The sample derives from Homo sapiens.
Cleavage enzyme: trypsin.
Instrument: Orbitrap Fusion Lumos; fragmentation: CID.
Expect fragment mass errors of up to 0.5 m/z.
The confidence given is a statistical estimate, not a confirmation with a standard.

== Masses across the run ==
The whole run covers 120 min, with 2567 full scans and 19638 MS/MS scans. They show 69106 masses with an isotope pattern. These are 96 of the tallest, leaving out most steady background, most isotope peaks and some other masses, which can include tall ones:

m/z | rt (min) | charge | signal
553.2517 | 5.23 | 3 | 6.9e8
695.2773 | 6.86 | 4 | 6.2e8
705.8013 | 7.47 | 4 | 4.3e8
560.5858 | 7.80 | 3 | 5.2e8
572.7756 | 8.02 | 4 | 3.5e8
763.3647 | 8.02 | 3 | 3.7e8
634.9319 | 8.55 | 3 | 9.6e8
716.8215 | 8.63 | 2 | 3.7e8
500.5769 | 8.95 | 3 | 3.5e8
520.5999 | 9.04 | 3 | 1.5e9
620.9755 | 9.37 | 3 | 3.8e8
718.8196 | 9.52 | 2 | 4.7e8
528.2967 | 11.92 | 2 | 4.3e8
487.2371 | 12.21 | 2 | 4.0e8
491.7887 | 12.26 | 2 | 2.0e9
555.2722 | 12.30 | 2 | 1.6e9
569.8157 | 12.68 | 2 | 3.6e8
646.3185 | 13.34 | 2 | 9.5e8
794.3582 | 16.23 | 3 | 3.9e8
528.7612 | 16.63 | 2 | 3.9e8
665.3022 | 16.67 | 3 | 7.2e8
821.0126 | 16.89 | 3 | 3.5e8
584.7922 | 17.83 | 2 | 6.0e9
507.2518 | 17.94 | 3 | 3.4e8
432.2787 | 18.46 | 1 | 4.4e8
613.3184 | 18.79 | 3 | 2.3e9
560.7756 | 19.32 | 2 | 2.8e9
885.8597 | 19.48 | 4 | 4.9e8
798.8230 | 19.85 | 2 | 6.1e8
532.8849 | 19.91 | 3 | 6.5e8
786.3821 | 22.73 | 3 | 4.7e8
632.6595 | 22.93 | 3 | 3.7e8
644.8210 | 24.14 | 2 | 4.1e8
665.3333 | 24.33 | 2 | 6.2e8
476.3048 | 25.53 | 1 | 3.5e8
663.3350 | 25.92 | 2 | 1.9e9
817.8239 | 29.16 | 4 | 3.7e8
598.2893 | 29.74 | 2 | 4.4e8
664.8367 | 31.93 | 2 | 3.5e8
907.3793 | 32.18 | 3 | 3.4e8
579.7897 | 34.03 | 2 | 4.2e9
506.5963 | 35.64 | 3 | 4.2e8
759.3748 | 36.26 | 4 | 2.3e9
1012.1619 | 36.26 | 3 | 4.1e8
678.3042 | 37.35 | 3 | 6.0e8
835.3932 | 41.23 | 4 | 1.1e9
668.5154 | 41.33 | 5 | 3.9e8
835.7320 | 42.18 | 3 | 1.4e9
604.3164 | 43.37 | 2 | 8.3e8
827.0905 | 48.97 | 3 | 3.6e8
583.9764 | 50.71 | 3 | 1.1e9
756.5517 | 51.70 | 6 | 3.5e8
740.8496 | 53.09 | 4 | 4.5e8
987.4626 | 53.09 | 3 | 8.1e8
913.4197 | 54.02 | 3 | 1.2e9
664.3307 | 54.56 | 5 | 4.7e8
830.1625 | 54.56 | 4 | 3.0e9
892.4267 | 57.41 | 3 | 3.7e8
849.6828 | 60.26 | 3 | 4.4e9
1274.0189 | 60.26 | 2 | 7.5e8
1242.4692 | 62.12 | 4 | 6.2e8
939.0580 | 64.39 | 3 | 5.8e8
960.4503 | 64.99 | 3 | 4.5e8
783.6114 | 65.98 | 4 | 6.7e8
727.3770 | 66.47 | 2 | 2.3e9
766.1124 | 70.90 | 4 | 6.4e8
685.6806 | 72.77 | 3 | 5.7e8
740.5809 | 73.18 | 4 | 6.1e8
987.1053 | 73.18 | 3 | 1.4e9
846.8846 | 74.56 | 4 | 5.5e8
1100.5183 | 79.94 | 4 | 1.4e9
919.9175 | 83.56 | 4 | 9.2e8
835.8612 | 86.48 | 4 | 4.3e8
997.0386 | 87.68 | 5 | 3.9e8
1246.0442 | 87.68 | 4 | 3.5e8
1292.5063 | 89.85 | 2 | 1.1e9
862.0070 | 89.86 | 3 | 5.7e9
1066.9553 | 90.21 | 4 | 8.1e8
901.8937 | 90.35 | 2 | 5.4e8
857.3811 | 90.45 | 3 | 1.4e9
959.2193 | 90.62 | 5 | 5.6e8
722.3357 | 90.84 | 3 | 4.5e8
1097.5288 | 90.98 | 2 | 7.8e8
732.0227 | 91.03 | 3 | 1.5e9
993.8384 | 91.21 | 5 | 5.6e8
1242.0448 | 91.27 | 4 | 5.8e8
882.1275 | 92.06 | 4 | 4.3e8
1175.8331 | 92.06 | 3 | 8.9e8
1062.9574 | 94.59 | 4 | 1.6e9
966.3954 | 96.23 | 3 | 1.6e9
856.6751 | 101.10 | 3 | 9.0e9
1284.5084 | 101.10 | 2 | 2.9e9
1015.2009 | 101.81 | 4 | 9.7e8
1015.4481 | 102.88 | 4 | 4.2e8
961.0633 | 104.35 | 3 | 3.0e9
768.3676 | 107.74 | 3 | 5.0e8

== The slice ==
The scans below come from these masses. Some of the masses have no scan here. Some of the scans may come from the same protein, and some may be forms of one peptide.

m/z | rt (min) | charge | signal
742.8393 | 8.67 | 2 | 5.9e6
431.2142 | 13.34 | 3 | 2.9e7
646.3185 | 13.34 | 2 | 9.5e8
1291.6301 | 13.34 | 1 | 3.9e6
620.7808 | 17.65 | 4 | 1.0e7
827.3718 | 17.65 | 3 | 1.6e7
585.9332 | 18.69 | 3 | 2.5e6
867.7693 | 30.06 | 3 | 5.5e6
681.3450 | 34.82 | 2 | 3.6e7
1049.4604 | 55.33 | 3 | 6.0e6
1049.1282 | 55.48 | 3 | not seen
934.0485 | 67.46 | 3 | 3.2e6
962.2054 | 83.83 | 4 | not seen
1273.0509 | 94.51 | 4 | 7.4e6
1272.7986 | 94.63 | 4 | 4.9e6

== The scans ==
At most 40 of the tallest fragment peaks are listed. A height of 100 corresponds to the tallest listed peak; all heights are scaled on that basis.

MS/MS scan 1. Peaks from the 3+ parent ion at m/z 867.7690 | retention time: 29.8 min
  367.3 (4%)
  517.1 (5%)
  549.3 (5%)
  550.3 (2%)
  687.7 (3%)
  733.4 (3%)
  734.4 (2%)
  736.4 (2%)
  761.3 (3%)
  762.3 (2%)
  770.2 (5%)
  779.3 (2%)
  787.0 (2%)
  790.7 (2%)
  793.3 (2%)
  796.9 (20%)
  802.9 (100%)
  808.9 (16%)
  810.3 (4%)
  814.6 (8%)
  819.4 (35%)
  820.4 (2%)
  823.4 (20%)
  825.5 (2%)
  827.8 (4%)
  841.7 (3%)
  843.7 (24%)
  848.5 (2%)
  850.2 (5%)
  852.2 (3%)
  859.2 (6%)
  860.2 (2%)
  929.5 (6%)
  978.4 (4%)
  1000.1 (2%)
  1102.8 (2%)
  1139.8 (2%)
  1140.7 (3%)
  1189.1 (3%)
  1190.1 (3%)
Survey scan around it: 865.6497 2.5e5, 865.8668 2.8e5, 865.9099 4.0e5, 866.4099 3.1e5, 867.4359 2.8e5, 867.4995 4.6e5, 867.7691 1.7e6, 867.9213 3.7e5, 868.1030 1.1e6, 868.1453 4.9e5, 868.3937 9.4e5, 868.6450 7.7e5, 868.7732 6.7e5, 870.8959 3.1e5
Interpretation: [TMT6plex]-SYS[Phospho]PDGK[TMT6plex]ES[Phospho]PSDK[TMT6plex]K[TMT6plex], 70% or [TMT6plex]-S[Phospho]YSPDGK[TMT6plex]ES[Phospho]PSDK[TMT6plex]K[TMT6plex], 25%
Positional isomers that this scan does not fully resolve.
What each peak is (top candidate): 843.7 (y8++), 823.4 (y9-H3PO4++), 859.2 (b5), 367.3 (y2++), 733.4 (y2), 761.3 (b5-H3PO4), 848.5 (y3), 736.4 (b9-H3PO4++), 860.2 (b5 M+1)

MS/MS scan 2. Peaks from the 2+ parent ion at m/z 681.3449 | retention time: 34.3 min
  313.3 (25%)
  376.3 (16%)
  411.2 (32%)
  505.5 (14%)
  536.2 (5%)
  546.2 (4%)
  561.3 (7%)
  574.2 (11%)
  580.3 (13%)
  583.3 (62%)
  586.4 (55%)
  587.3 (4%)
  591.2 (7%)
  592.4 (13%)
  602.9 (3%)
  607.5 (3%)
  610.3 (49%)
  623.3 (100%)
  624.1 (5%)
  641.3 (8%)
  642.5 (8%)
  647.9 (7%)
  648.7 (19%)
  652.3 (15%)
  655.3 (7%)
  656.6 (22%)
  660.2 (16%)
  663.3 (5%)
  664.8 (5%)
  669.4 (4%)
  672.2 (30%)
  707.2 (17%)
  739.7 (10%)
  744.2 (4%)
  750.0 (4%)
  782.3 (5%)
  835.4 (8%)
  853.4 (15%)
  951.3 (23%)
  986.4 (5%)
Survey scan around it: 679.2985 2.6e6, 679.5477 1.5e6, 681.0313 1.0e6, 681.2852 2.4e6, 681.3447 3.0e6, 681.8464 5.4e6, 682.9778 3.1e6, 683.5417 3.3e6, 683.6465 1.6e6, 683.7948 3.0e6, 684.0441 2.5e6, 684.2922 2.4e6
Interpretation: [TMT6plex]-T[Phospho]PTS[Phospho]PIK[TMT6plex], 60% or [TMT6plex]-T[Phospho]PTS[Phospho]PLK[TMT6plex], 35%
These differ only by I and L, which have the same mass.
What each peak is (top candidate): 586.4 (y3), 411.2 (b1), 672.2 (p-H2O++), 951.3 (y6), 376.3 (y1), 853.4 (y6-H3PO4), 655.3 (y4-H3PO4), 591.2 (b3-H2O), 986.4 (b6), 587.3 (y3 M+1)

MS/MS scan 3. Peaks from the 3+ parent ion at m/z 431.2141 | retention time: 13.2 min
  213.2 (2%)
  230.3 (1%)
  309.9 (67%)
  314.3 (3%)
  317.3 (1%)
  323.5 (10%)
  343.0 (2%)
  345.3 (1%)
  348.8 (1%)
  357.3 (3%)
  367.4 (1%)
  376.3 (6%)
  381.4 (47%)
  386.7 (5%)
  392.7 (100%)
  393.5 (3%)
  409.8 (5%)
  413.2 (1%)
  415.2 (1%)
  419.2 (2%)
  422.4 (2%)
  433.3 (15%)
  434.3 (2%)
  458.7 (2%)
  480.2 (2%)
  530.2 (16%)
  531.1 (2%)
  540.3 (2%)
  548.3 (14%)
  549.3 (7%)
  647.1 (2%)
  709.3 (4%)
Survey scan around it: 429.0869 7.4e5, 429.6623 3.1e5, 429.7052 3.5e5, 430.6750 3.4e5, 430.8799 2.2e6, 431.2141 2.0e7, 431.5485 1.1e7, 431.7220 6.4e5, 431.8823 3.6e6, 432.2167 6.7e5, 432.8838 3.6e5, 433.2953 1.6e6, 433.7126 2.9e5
Interpretation: [TMT6plex]-SYS[Phospho]PDGK[TMT6plex], 99%
What each peak is: 381.4 (b5-H3PO4++), 530.2 (y3-H2O), 433.3 (y2), 548.3 (y3), 323.5 (y4++ or b4-H3PO4++), 376.3 (y1), 409.8 (b6-H3PO4++), 314.3 (y4-H2O++), 647.1 (b3), 531.1 (y3-H2O M+1), 434.3 (y2 M+1)

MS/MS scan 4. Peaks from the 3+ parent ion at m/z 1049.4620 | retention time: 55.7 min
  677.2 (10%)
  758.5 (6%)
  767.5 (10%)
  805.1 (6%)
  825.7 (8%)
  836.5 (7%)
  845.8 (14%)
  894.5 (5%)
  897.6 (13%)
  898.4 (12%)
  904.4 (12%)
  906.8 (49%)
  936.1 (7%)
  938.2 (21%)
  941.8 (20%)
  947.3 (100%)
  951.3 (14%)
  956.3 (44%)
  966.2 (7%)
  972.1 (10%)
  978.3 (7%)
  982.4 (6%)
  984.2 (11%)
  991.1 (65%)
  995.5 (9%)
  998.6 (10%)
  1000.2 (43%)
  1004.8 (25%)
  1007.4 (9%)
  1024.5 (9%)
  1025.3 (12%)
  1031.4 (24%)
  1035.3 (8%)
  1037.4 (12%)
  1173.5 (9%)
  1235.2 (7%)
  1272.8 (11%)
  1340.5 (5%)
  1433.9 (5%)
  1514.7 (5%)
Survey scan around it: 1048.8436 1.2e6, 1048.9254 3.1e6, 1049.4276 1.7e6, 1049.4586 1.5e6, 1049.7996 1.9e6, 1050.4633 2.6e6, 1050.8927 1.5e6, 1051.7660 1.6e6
Interpretation: [TMT6plex]-SQSSEGVSS[Phospho]LSSS[Phospho]PSNSLETQSQSLSR isolated at M+1, 15% or [TMT6plex]-SQSSEGVS[Phospho]SLSSS[Phospho]PSNSLETQSQSLSR isolated at M+1, 15% or [TMT6plex]-SQSSEGVSSLS[Phospho]SS[Phospho]PSNSLETQSQSLSR isolated at M+1, 10% or [TMT6plex]-SQSSEGVSSLSS[Phospho]S[Phospho]PSNSLETQSQSLSR isolated at M+1, 5%
Positional isomers that this scan does not fully resolve.
What each peak is (top candidate): 947.3 (b16-H2O++), 906.8 (b16-H3PO4++), 956.3 (b16++), 938.2 (y17++), 904.4 (b7), 677.2 (y6), 767.5 (y14++), 1173.5 (b10-H3PO4), 1007.4 (b18-H3PO4++), 1035.3 (y9), 1235.2 (b21++), 894.5 (y16++), 1514.7 (b13-H3PO4), 1340.5 (b11-H2O)

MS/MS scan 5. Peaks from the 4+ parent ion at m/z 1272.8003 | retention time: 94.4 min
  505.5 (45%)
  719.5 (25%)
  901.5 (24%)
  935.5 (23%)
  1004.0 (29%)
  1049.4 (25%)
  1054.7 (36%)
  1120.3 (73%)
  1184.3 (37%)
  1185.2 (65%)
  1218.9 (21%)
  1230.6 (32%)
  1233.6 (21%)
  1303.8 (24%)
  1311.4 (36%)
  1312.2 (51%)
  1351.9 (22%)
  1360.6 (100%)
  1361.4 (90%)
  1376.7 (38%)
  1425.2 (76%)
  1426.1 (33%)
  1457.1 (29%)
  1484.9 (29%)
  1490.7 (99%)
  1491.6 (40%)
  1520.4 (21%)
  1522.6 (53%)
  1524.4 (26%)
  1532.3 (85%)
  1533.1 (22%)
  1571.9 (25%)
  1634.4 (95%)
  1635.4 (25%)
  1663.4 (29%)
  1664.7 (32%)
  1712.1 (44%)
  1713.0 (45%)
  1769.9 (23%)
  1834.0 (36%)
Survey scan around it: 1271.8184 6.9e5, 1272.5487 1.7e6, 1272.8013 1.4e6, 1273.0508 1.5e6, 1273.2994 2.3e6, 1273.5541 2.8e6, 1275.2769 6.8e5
Interpretation: [TMT6plex]-NVS[Phospho]YK[TMT6plex]EDDDFETDS[Phospho]DDLIEMTGEGVDEQQDNSETIEK[TMT6plex] isolated at M+1, 35% or [TMT6plex]-NVSYK[TMT6plex]EDDDFET[Phospho]DS[Phospho]DDLIEMTGEGVDEQQDNSETIEK[TMT6plex] isolated at M+1, 20% or [TMT6plex]-NVS[Phospho]YK[TMT6plex]EDDDFET[Phospho]DSDDLIEMTGEGVDEQQDNSETIEK[TMT6plex] isolated at M+1, 15% or [TMT6plex]-NVSY[Phospho]K[TMT6plex]EDDDFETDS[Phospho]DDLIEMTGEGVDEQQDNSETIEK[TMT6plex] isolated at M+1, 5%
Positional isomers that this scan does not fully resolve.
What each peak is (top candidate): 1360.6 (b18++), 1490.7 (b20++), 1634.4 (b23++), 1532.3 (b21-H2O++), 1425.2 (b19++), 1120.3 (y18++), 505.5 (y2), 1712.1 (b25++), 1184.3 (y19++), 1054.7 (y17++), 1311.4 (b18-H3PO4++), 1834.0 (b27++), 1664.7 (y12), 1004.0 (y16++), 1663.4 (b25-H3PO4++), 719.5 (y4), 1049.4 (y7 or b13++), 1303.8 (b17++), 935.5 (y6), 1769.9 (b26++), 1351.9 (b18-H2O++ or b18-NH3++)

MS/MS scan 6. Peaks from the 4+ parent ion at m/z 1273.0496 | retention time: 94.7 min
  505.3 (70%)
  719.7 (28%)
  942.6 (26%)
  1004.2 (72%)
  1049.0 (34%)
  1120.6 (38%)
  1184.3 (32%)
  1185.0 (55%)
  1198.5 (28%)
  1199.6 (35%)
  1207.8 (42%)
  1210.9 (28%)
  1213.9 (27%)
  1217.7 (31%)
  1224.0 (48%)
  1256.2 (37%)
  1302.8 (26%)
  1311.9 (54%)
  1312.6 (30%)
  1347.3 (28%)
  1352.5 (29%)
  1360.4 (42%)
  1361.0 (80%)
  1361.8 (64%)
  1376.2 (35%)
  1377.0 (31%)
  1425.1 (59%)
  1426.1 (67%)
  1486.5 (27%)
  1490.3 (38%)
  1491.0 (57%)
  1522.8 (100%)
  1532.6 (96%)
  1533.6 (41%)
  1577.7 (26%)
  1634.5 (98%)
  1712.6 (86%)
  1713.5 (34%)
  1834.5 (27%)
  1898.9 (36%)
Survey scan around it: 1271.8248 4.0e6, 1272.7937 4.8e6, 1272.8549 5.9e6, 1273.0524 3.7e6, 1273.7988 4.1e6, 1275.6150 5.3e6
Interpretation: [TMT6plex]-NVS[Phospho]YK[TMT6plex]EDDDFETDS[Phospho]DDLIEMTGEGVDEQQDNSETIEK[TMT6plex] isolated at M+2, 45% or [TMT6plex]-NVSYK[TMT6plex]EDDDFET[Phospho]DS[Phospho]DDLIEMTGEGVDEQQDNSETIEK[TMT6plex] isolated at M+2, 15% or [TMT6plex]-NVS[Phospho]YK[TMT6plex]EDDDFET[Phospho]DSDDLIEMTGEGVDEQQDNSETIEK[TMT6plex] isolated at M+2, 5% or [TMT6plex]-NVSY[Phospho]K[TMT6plex]EDDDFETDS[Phospho]DDLIEMTGEGVDEQQDNSETIEK[TMT6plex] isolated at M+2, 5%
Positional isomers that this scan does not fully resolve.
What each peak is (top candidate): 1634.5 (b23++), 1712.6 (b25++), 1361.0 (b18++), 1004.2 (y16++), 505.3 (y2), 1425.1 (b19++), 1491.0 (b20++), 1185.0 (y19++), 1311.9 (b18-H3PO4++), 1376.2 (b19-H3PO4++), 1049.0 (b13++), 1352.5 (b18-NH3++ or b31-H3PO4+++), 719.7 (y4), 1198.5 (b16-H3PO4++), 1834.5 (b27++), 942.6 (b12-H3PO4++)

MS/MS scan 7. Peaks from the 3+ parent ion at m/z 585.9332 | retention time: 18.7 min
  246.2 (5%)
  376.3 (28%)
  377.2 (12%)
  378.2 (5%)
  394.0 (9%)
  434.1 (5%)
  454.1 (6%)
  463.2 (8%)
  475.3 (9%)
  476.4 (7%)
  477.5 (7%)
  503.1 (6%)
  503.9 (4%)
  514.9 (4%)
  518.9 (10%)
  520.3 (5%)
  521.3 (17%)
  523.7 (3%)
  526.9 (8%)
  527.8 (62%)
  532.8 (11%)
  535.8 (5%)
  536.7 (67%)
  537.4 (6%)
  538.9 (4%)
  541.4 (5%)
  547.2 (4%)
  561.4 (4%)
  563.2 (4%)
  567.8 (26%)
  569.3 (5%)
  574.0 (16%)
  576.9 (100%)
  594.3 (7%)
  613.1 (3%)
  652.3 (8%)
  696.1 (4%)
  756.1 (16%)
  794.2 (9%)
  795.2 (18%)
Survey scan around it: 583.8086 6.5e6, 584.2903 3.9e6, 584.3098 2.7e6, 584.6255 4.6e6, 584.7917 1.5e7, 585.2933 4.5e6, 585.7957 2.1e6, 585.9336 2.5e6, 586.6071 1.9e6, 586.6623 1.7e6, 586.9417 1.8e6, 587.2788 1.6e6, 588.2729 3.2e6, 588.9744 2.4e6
Interpretation: [TMT6plex]-SHSAPS[Phospho]EVGFSDAR, 50% or [TMT6plex]-SHSAPSEVGFS[Phospho]DAR, 20% or [TMT6plex]-SHS[Phospho]APSEVGFSDAR, 15% or [TMT6plex]-S[Phospho]HSAPSEVGFSDAR, 5%
Positional isomers that this scan does not fully resolve.
What each peak is (top candidate): 376.3 (y7++), 756.1 (b12++), 475.3 (y9-H3PO4++), 652.3 (y6), 594.3 (b4-H2O), 541.4 (b3), 246.2 (y2)

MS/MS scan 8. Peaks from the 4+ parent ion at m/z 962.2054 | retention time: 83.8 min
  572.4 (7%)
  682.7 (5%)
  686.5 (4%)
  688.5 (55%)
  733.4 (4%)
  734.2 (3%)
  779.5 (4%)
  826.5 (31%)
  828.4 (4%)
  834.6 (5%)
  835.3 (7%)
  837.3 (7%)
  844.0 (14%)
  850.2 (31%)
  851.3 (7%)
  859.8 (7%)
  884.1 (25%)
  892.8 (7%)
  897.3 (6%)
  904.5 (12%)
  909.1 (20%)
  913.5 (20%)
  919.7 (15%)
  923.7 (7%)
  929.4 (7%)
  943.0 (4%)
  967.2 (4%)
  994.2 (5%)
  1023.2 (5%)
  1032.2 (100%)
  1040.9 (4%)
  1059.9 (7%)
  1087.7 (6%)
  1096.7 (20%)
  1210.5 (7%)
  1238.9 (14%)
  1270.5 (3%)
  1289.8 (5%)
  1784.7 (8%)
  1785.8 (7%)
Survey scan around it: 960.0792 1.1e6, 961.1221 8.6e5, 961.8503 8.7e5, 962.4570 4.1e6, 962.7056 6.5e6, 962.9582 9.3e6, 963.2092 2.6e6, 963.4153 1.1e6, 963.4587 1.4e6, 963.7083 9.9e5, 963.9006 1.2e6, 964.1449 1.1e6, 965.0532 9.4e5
Interpretation: [TMT6plex]-TAST[Phospho]PT[Phospho]PPQTGGGLEPQANGETPQVAVIVRPDDR, 35% or [TMT6plex]-TAS[Phospho]TPT[Phospho]PPQTGGGLEPQANGETPQVAVIVRPDDR, 15% or [TMT6plex]-T[Phospho]ASTPT[Phospho]PPQTGGGLEPQANGETPQVAVIVRPDDR, 5%
Positional isomers that this scan does not fully resolve.
What each peak is (top candidate): 826.5 (y15++), 850.2 (b6-H3PO4), 844.0 (b15-H3PO4++), 1784.7 (b15), 572.4 (b4-H3PO4), 1785.8 (b15 M+1), 851.3 (b6-H3PO4 M+1), 967.2 (y28+++), 733.4 (y13++), 1040.9 (b18++), 1270.5 (b9)

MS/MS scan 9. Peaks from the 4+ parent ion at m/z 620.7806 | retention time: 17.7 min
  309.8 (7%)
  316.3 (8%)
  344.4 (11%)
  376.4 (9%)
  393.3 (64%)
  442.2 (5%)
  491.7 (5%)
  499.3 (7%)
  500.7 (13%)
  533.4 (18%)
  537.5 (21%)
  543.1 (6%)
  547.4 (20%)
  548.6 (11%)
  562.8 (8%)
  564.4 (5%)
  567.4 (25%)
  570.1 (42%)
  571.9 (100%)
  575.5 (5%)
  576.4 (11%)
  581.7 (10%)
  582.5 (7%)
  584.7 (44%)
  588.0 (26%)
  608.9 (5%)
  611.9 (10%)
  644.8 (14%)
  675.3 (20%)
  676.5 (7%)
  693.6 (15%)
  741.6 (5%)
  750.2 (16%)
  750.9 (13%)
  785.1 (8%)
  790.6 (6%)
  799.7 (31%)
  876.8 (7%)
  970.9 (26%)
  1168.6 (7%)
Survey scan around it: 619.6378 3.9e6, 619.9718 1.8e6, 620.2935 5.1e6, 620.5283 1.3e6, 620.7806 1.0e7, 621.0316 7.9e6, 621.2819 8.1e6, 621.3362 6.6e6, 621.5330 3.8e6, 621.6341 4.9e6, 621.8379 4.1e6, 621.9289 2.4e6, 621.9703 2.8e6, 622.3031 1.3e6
Interpretation: [TMT6plex]-RS[Phospho]YS[Phospho]PDGK[TMT6plex]ES[Phospho]PSDK[TMT6plex], 95%
What each peak is: 393.3 (b4-H3PO4++), 570.1 (b10-H3PO4+++), 799.7 (y10++), 675.3 (y4), 533.4 (y10+++), 693.6 (y8++), 750.9 (y9++), 376.4 (y1), 499.3 (b6-H3PO4++), 309.8 (b3-H3PO4++), 676.5 (y4 M+1), 790.6 (y10-H2O++)

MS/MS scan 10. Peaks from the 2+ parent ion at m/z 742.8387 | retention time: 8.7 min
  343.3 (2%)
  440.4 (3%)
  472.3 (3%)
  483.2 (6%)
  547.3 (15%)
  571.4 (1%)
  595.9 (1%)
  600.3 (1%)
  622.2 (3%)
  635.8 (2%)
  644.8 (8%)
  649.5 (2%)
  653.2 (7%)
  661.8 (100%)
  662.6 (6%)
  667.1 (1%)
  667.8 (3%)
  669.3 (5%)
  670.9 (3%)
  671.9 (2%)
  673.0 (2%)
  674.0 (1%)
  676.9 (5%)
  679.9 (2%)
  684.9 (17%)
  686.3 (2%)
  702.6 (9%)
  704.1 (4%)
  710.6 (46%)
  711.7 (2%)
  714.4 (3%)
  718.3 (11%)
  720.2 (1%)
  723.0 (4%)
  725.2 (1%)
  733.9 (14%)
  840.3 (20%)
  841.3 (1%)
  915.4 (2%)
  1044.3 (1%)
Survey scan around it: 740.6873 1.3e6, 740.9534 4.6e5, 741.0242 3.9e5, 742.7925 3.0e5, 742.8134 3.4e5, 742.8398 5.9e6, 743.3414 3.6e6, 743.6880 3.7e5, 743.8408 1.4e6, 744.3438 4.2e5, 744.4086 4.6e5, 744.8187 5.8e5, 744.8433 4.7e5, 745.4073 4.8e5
Interpretation: [TMT6plex]-LEQNGS[Phospho]PM[Oxidation]GAR, 90%
What each peak is: 840.3 (b6-H3PO4), 547.3 (y5), 733.9 (p-H2O++), 472.3 (b2), 915.4 (y9-H3PO4), 841.3 (b6-H3PO4 M+1)

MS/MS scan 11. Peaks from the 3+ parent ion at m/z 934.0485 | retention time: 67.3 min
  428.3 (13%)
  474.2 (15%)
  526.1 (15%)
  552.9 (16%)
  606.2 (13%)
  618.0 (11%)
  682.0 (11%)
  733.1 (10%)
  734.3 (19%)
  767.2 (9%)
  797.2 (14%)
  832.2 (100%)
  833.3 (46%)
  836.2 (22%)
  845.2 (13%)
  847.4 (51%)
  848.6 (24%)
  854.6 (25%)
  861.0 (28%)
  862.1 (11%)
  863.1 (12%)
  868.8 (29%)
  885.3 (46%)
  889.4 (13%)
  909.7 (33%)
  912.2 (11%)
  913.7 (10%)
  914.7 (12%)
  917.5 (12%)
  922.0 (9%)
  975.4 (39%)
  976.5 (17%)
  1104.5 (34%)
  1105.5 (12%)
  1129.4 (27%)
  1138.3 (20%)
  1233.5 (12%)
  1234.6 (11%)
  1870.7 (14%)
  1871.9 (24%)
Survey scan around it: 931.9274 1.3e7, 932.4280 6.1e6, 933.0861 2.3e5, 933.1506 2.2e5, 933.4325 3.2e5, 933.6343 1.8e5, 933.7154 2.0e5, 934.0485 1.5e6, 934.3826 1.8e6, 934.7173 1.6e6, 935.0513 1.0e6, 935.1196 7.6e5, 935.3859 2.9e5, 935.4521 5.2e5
Interpretation: [TMT6plex]-TFQQIQEEEDDDYPGSYS[Phospho]PQD, 85%
What each peak is: 832.2 (y8-H3PO4), 847.4 (b5), 975.4 (b6), 1104.5 (b7), 1129.4 (b17-H2O++ or b17-NH3++), 854.6 (b12++), 1138.3 (b17++), 734.3 (b4), 976.5 (b6 M+1), 552.9 (b7++), 526.1 (y4), 1870.7 (b13), 797.2 (b11++), 845.2 (b12-H2O++), 606.2 (b3), 1233.5 (b8), 1105.5 (b7 M+1), 682.0 (b9++), 1234.6 (b8 M+1), 912.2 (y8-H2O)

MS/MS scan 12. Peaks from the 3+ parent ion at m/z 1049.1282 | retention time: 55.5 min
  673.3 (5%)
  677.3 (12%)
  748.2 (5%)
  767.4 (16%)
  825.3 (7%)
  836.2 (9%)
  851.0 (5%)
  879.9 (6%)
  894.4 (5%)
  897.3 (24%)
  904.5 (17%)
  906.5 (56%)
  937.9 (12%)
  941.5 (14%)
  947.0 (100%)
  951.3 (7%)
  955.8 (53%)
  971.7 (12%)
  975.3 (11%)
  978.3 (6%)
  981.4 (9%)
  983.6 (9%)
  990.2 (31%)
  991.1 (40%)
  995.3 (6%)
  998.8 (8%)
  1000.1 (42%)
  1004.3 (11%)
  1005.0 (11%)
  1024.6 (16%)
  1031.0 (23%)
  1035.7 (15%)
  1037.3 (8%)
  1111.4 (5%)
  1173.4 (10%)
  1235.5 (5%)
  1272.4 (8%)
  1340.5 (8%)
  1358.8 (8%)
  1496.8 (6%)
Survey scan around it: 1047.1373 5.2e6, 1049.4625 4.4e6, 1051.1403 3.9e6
Interpretation: [TMT6plex]-SQSSEGVSS[Phospho]LSSS[Phospho]PSNSLETQSQSLSR, 25% or [TMT6plex]-SQSSEGVS[Phospho]SLSSS[Phospho]PSNSLETQSQSLSR, 25% or [TMT6plex]-SQSSEGVSSLS[Phospho]SS[Phospho]PSNSLETQSQSLSR, 10% or [TMT6plex]-SQSSEGVSSLSS[Phospho]S[Phospho]PSNSLETQSQSLSR, 5%
Positional isomers that this scan does not fully resolve.
What each peak is (top candidate): 947.0 (b16-H2O++), 906.5 (y8), 955.8 (b16++), 990.2 (b17-H2O++), 904.5 (b7), 767.4 (y14++), 1035.7 (y9), 937.9 (y17++), 677.3 (y6), 1173.4 (b10-H3PO4), 1358.8 (b11), 1340.5 (b11-H2O), 894.4 (y16++), 851.0 (y15++), 748.2 (b5)

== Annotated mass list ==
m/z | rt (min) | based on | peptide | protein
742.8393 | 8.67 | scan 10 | [TMT6plex]-LEQNGS[Phospho]PM[Oxidation]GAR | SATB2
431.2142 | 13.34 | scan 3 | [TMT6plex]-SYS[Phospho]PDGK[TMT6plex] | MATR3
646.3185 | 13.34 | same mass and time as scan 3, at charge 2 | [TMT6plex]-SYS[Phospho]PDGK[TMT6plex] | MATR3
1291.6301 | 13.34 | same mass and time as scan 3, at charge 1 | [TMT6plex]-SYS[Phospho]PDGK[TMT6plex] | MATR3
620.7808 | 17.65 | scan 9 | [TMT6plex]-RS[Phospho]YS[Phospho]PDGK[TMT6plex]ES[Phospho]PSDK[TMT6plex] | MATR3
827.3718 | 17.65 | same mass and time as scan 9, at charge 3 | [TMT6plex]-RS[Phospho]YS[Phospho]PDGK[TMT6plex]ES[Phospho]PSDK[TMT6plex] | MATR3
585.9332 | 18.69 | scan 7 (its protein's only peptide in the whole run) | [TMT6plex]-SHSAPS[Phospho]EVGFSDAR (site uncertain) | LUZP1 (rests on one peptide)
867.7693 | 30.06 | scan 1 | [TMT6plex]-SYS[Phospho]PDGK[TMT6plex]ES[Phospho]PSDK[TMT6plex]K[TMT6plex] (site uncertain) | MATR3
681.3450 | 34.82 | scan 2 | [TMT6plex]-T[Phospho]PTS[Phospho]PIK[TMT6plex] (I or L uncertain) | SMARCA5 (or a close relative)
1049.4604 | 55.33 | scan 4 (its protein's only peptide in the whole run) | [TMT6plex]-SQSSEGVSS[Phospho]LSSS[Phospho]PSNSLETQSQSLSR isolated at M+1 (only a guess) | UBE4B, if the peptide is right (rests on one peptide)
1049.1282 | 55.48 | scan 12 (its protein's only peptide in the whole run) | [TMT6plex]-SQSSEGVSS[Phospho]LSSS[Phospho]PSNSLETQSQSLSR (only a guess) | UBE4B, if the peptide is right (rests on one peptide)
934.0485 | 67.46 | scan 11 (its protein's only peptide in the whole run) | [TMT6plex]-TFQQIQEEEDDDYPGSYS[Phospho]PQD | RPRD1B (rests on one peptide)
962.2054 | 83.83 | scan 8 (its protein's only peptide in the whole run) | [TMT6plex]-TAST[Phospho]PT[Phospho]PPQTGGGLEPQANGETPQVAVIVRPDDR (only a guess) | EIF4G1, if the peptide is right (rests on one peptide)
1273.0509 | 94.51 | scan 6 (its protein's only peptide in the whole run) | [TMT6plex]-NVS[Phospho]YK[TMT6plex]EDDDFETDS[Phospho]DDLIEMTGEGVDEQQDNSETIEK[TMT6plex] isolated at M+2 (only a guess) | CHD2, if the peptide is right (rests on one peptide)
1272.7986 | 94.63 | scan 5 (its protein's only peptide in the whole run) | [TMT6plex]-NVS[Phospho]YK[TMT6plex]EDDDFETDS[Phospho]DDLIEMTGEGVDEQQDNSETIEK[TMT6plex] isolated at M+1 (only a guess) | CHD2, if the peptide is right (rests on one peptide)

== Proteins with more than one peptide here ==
- Scans 1, 3 and 9: 3 peptides of Matrin-3 (MATR3, P43243). These scans cover residues 595-609 of its 847 residues.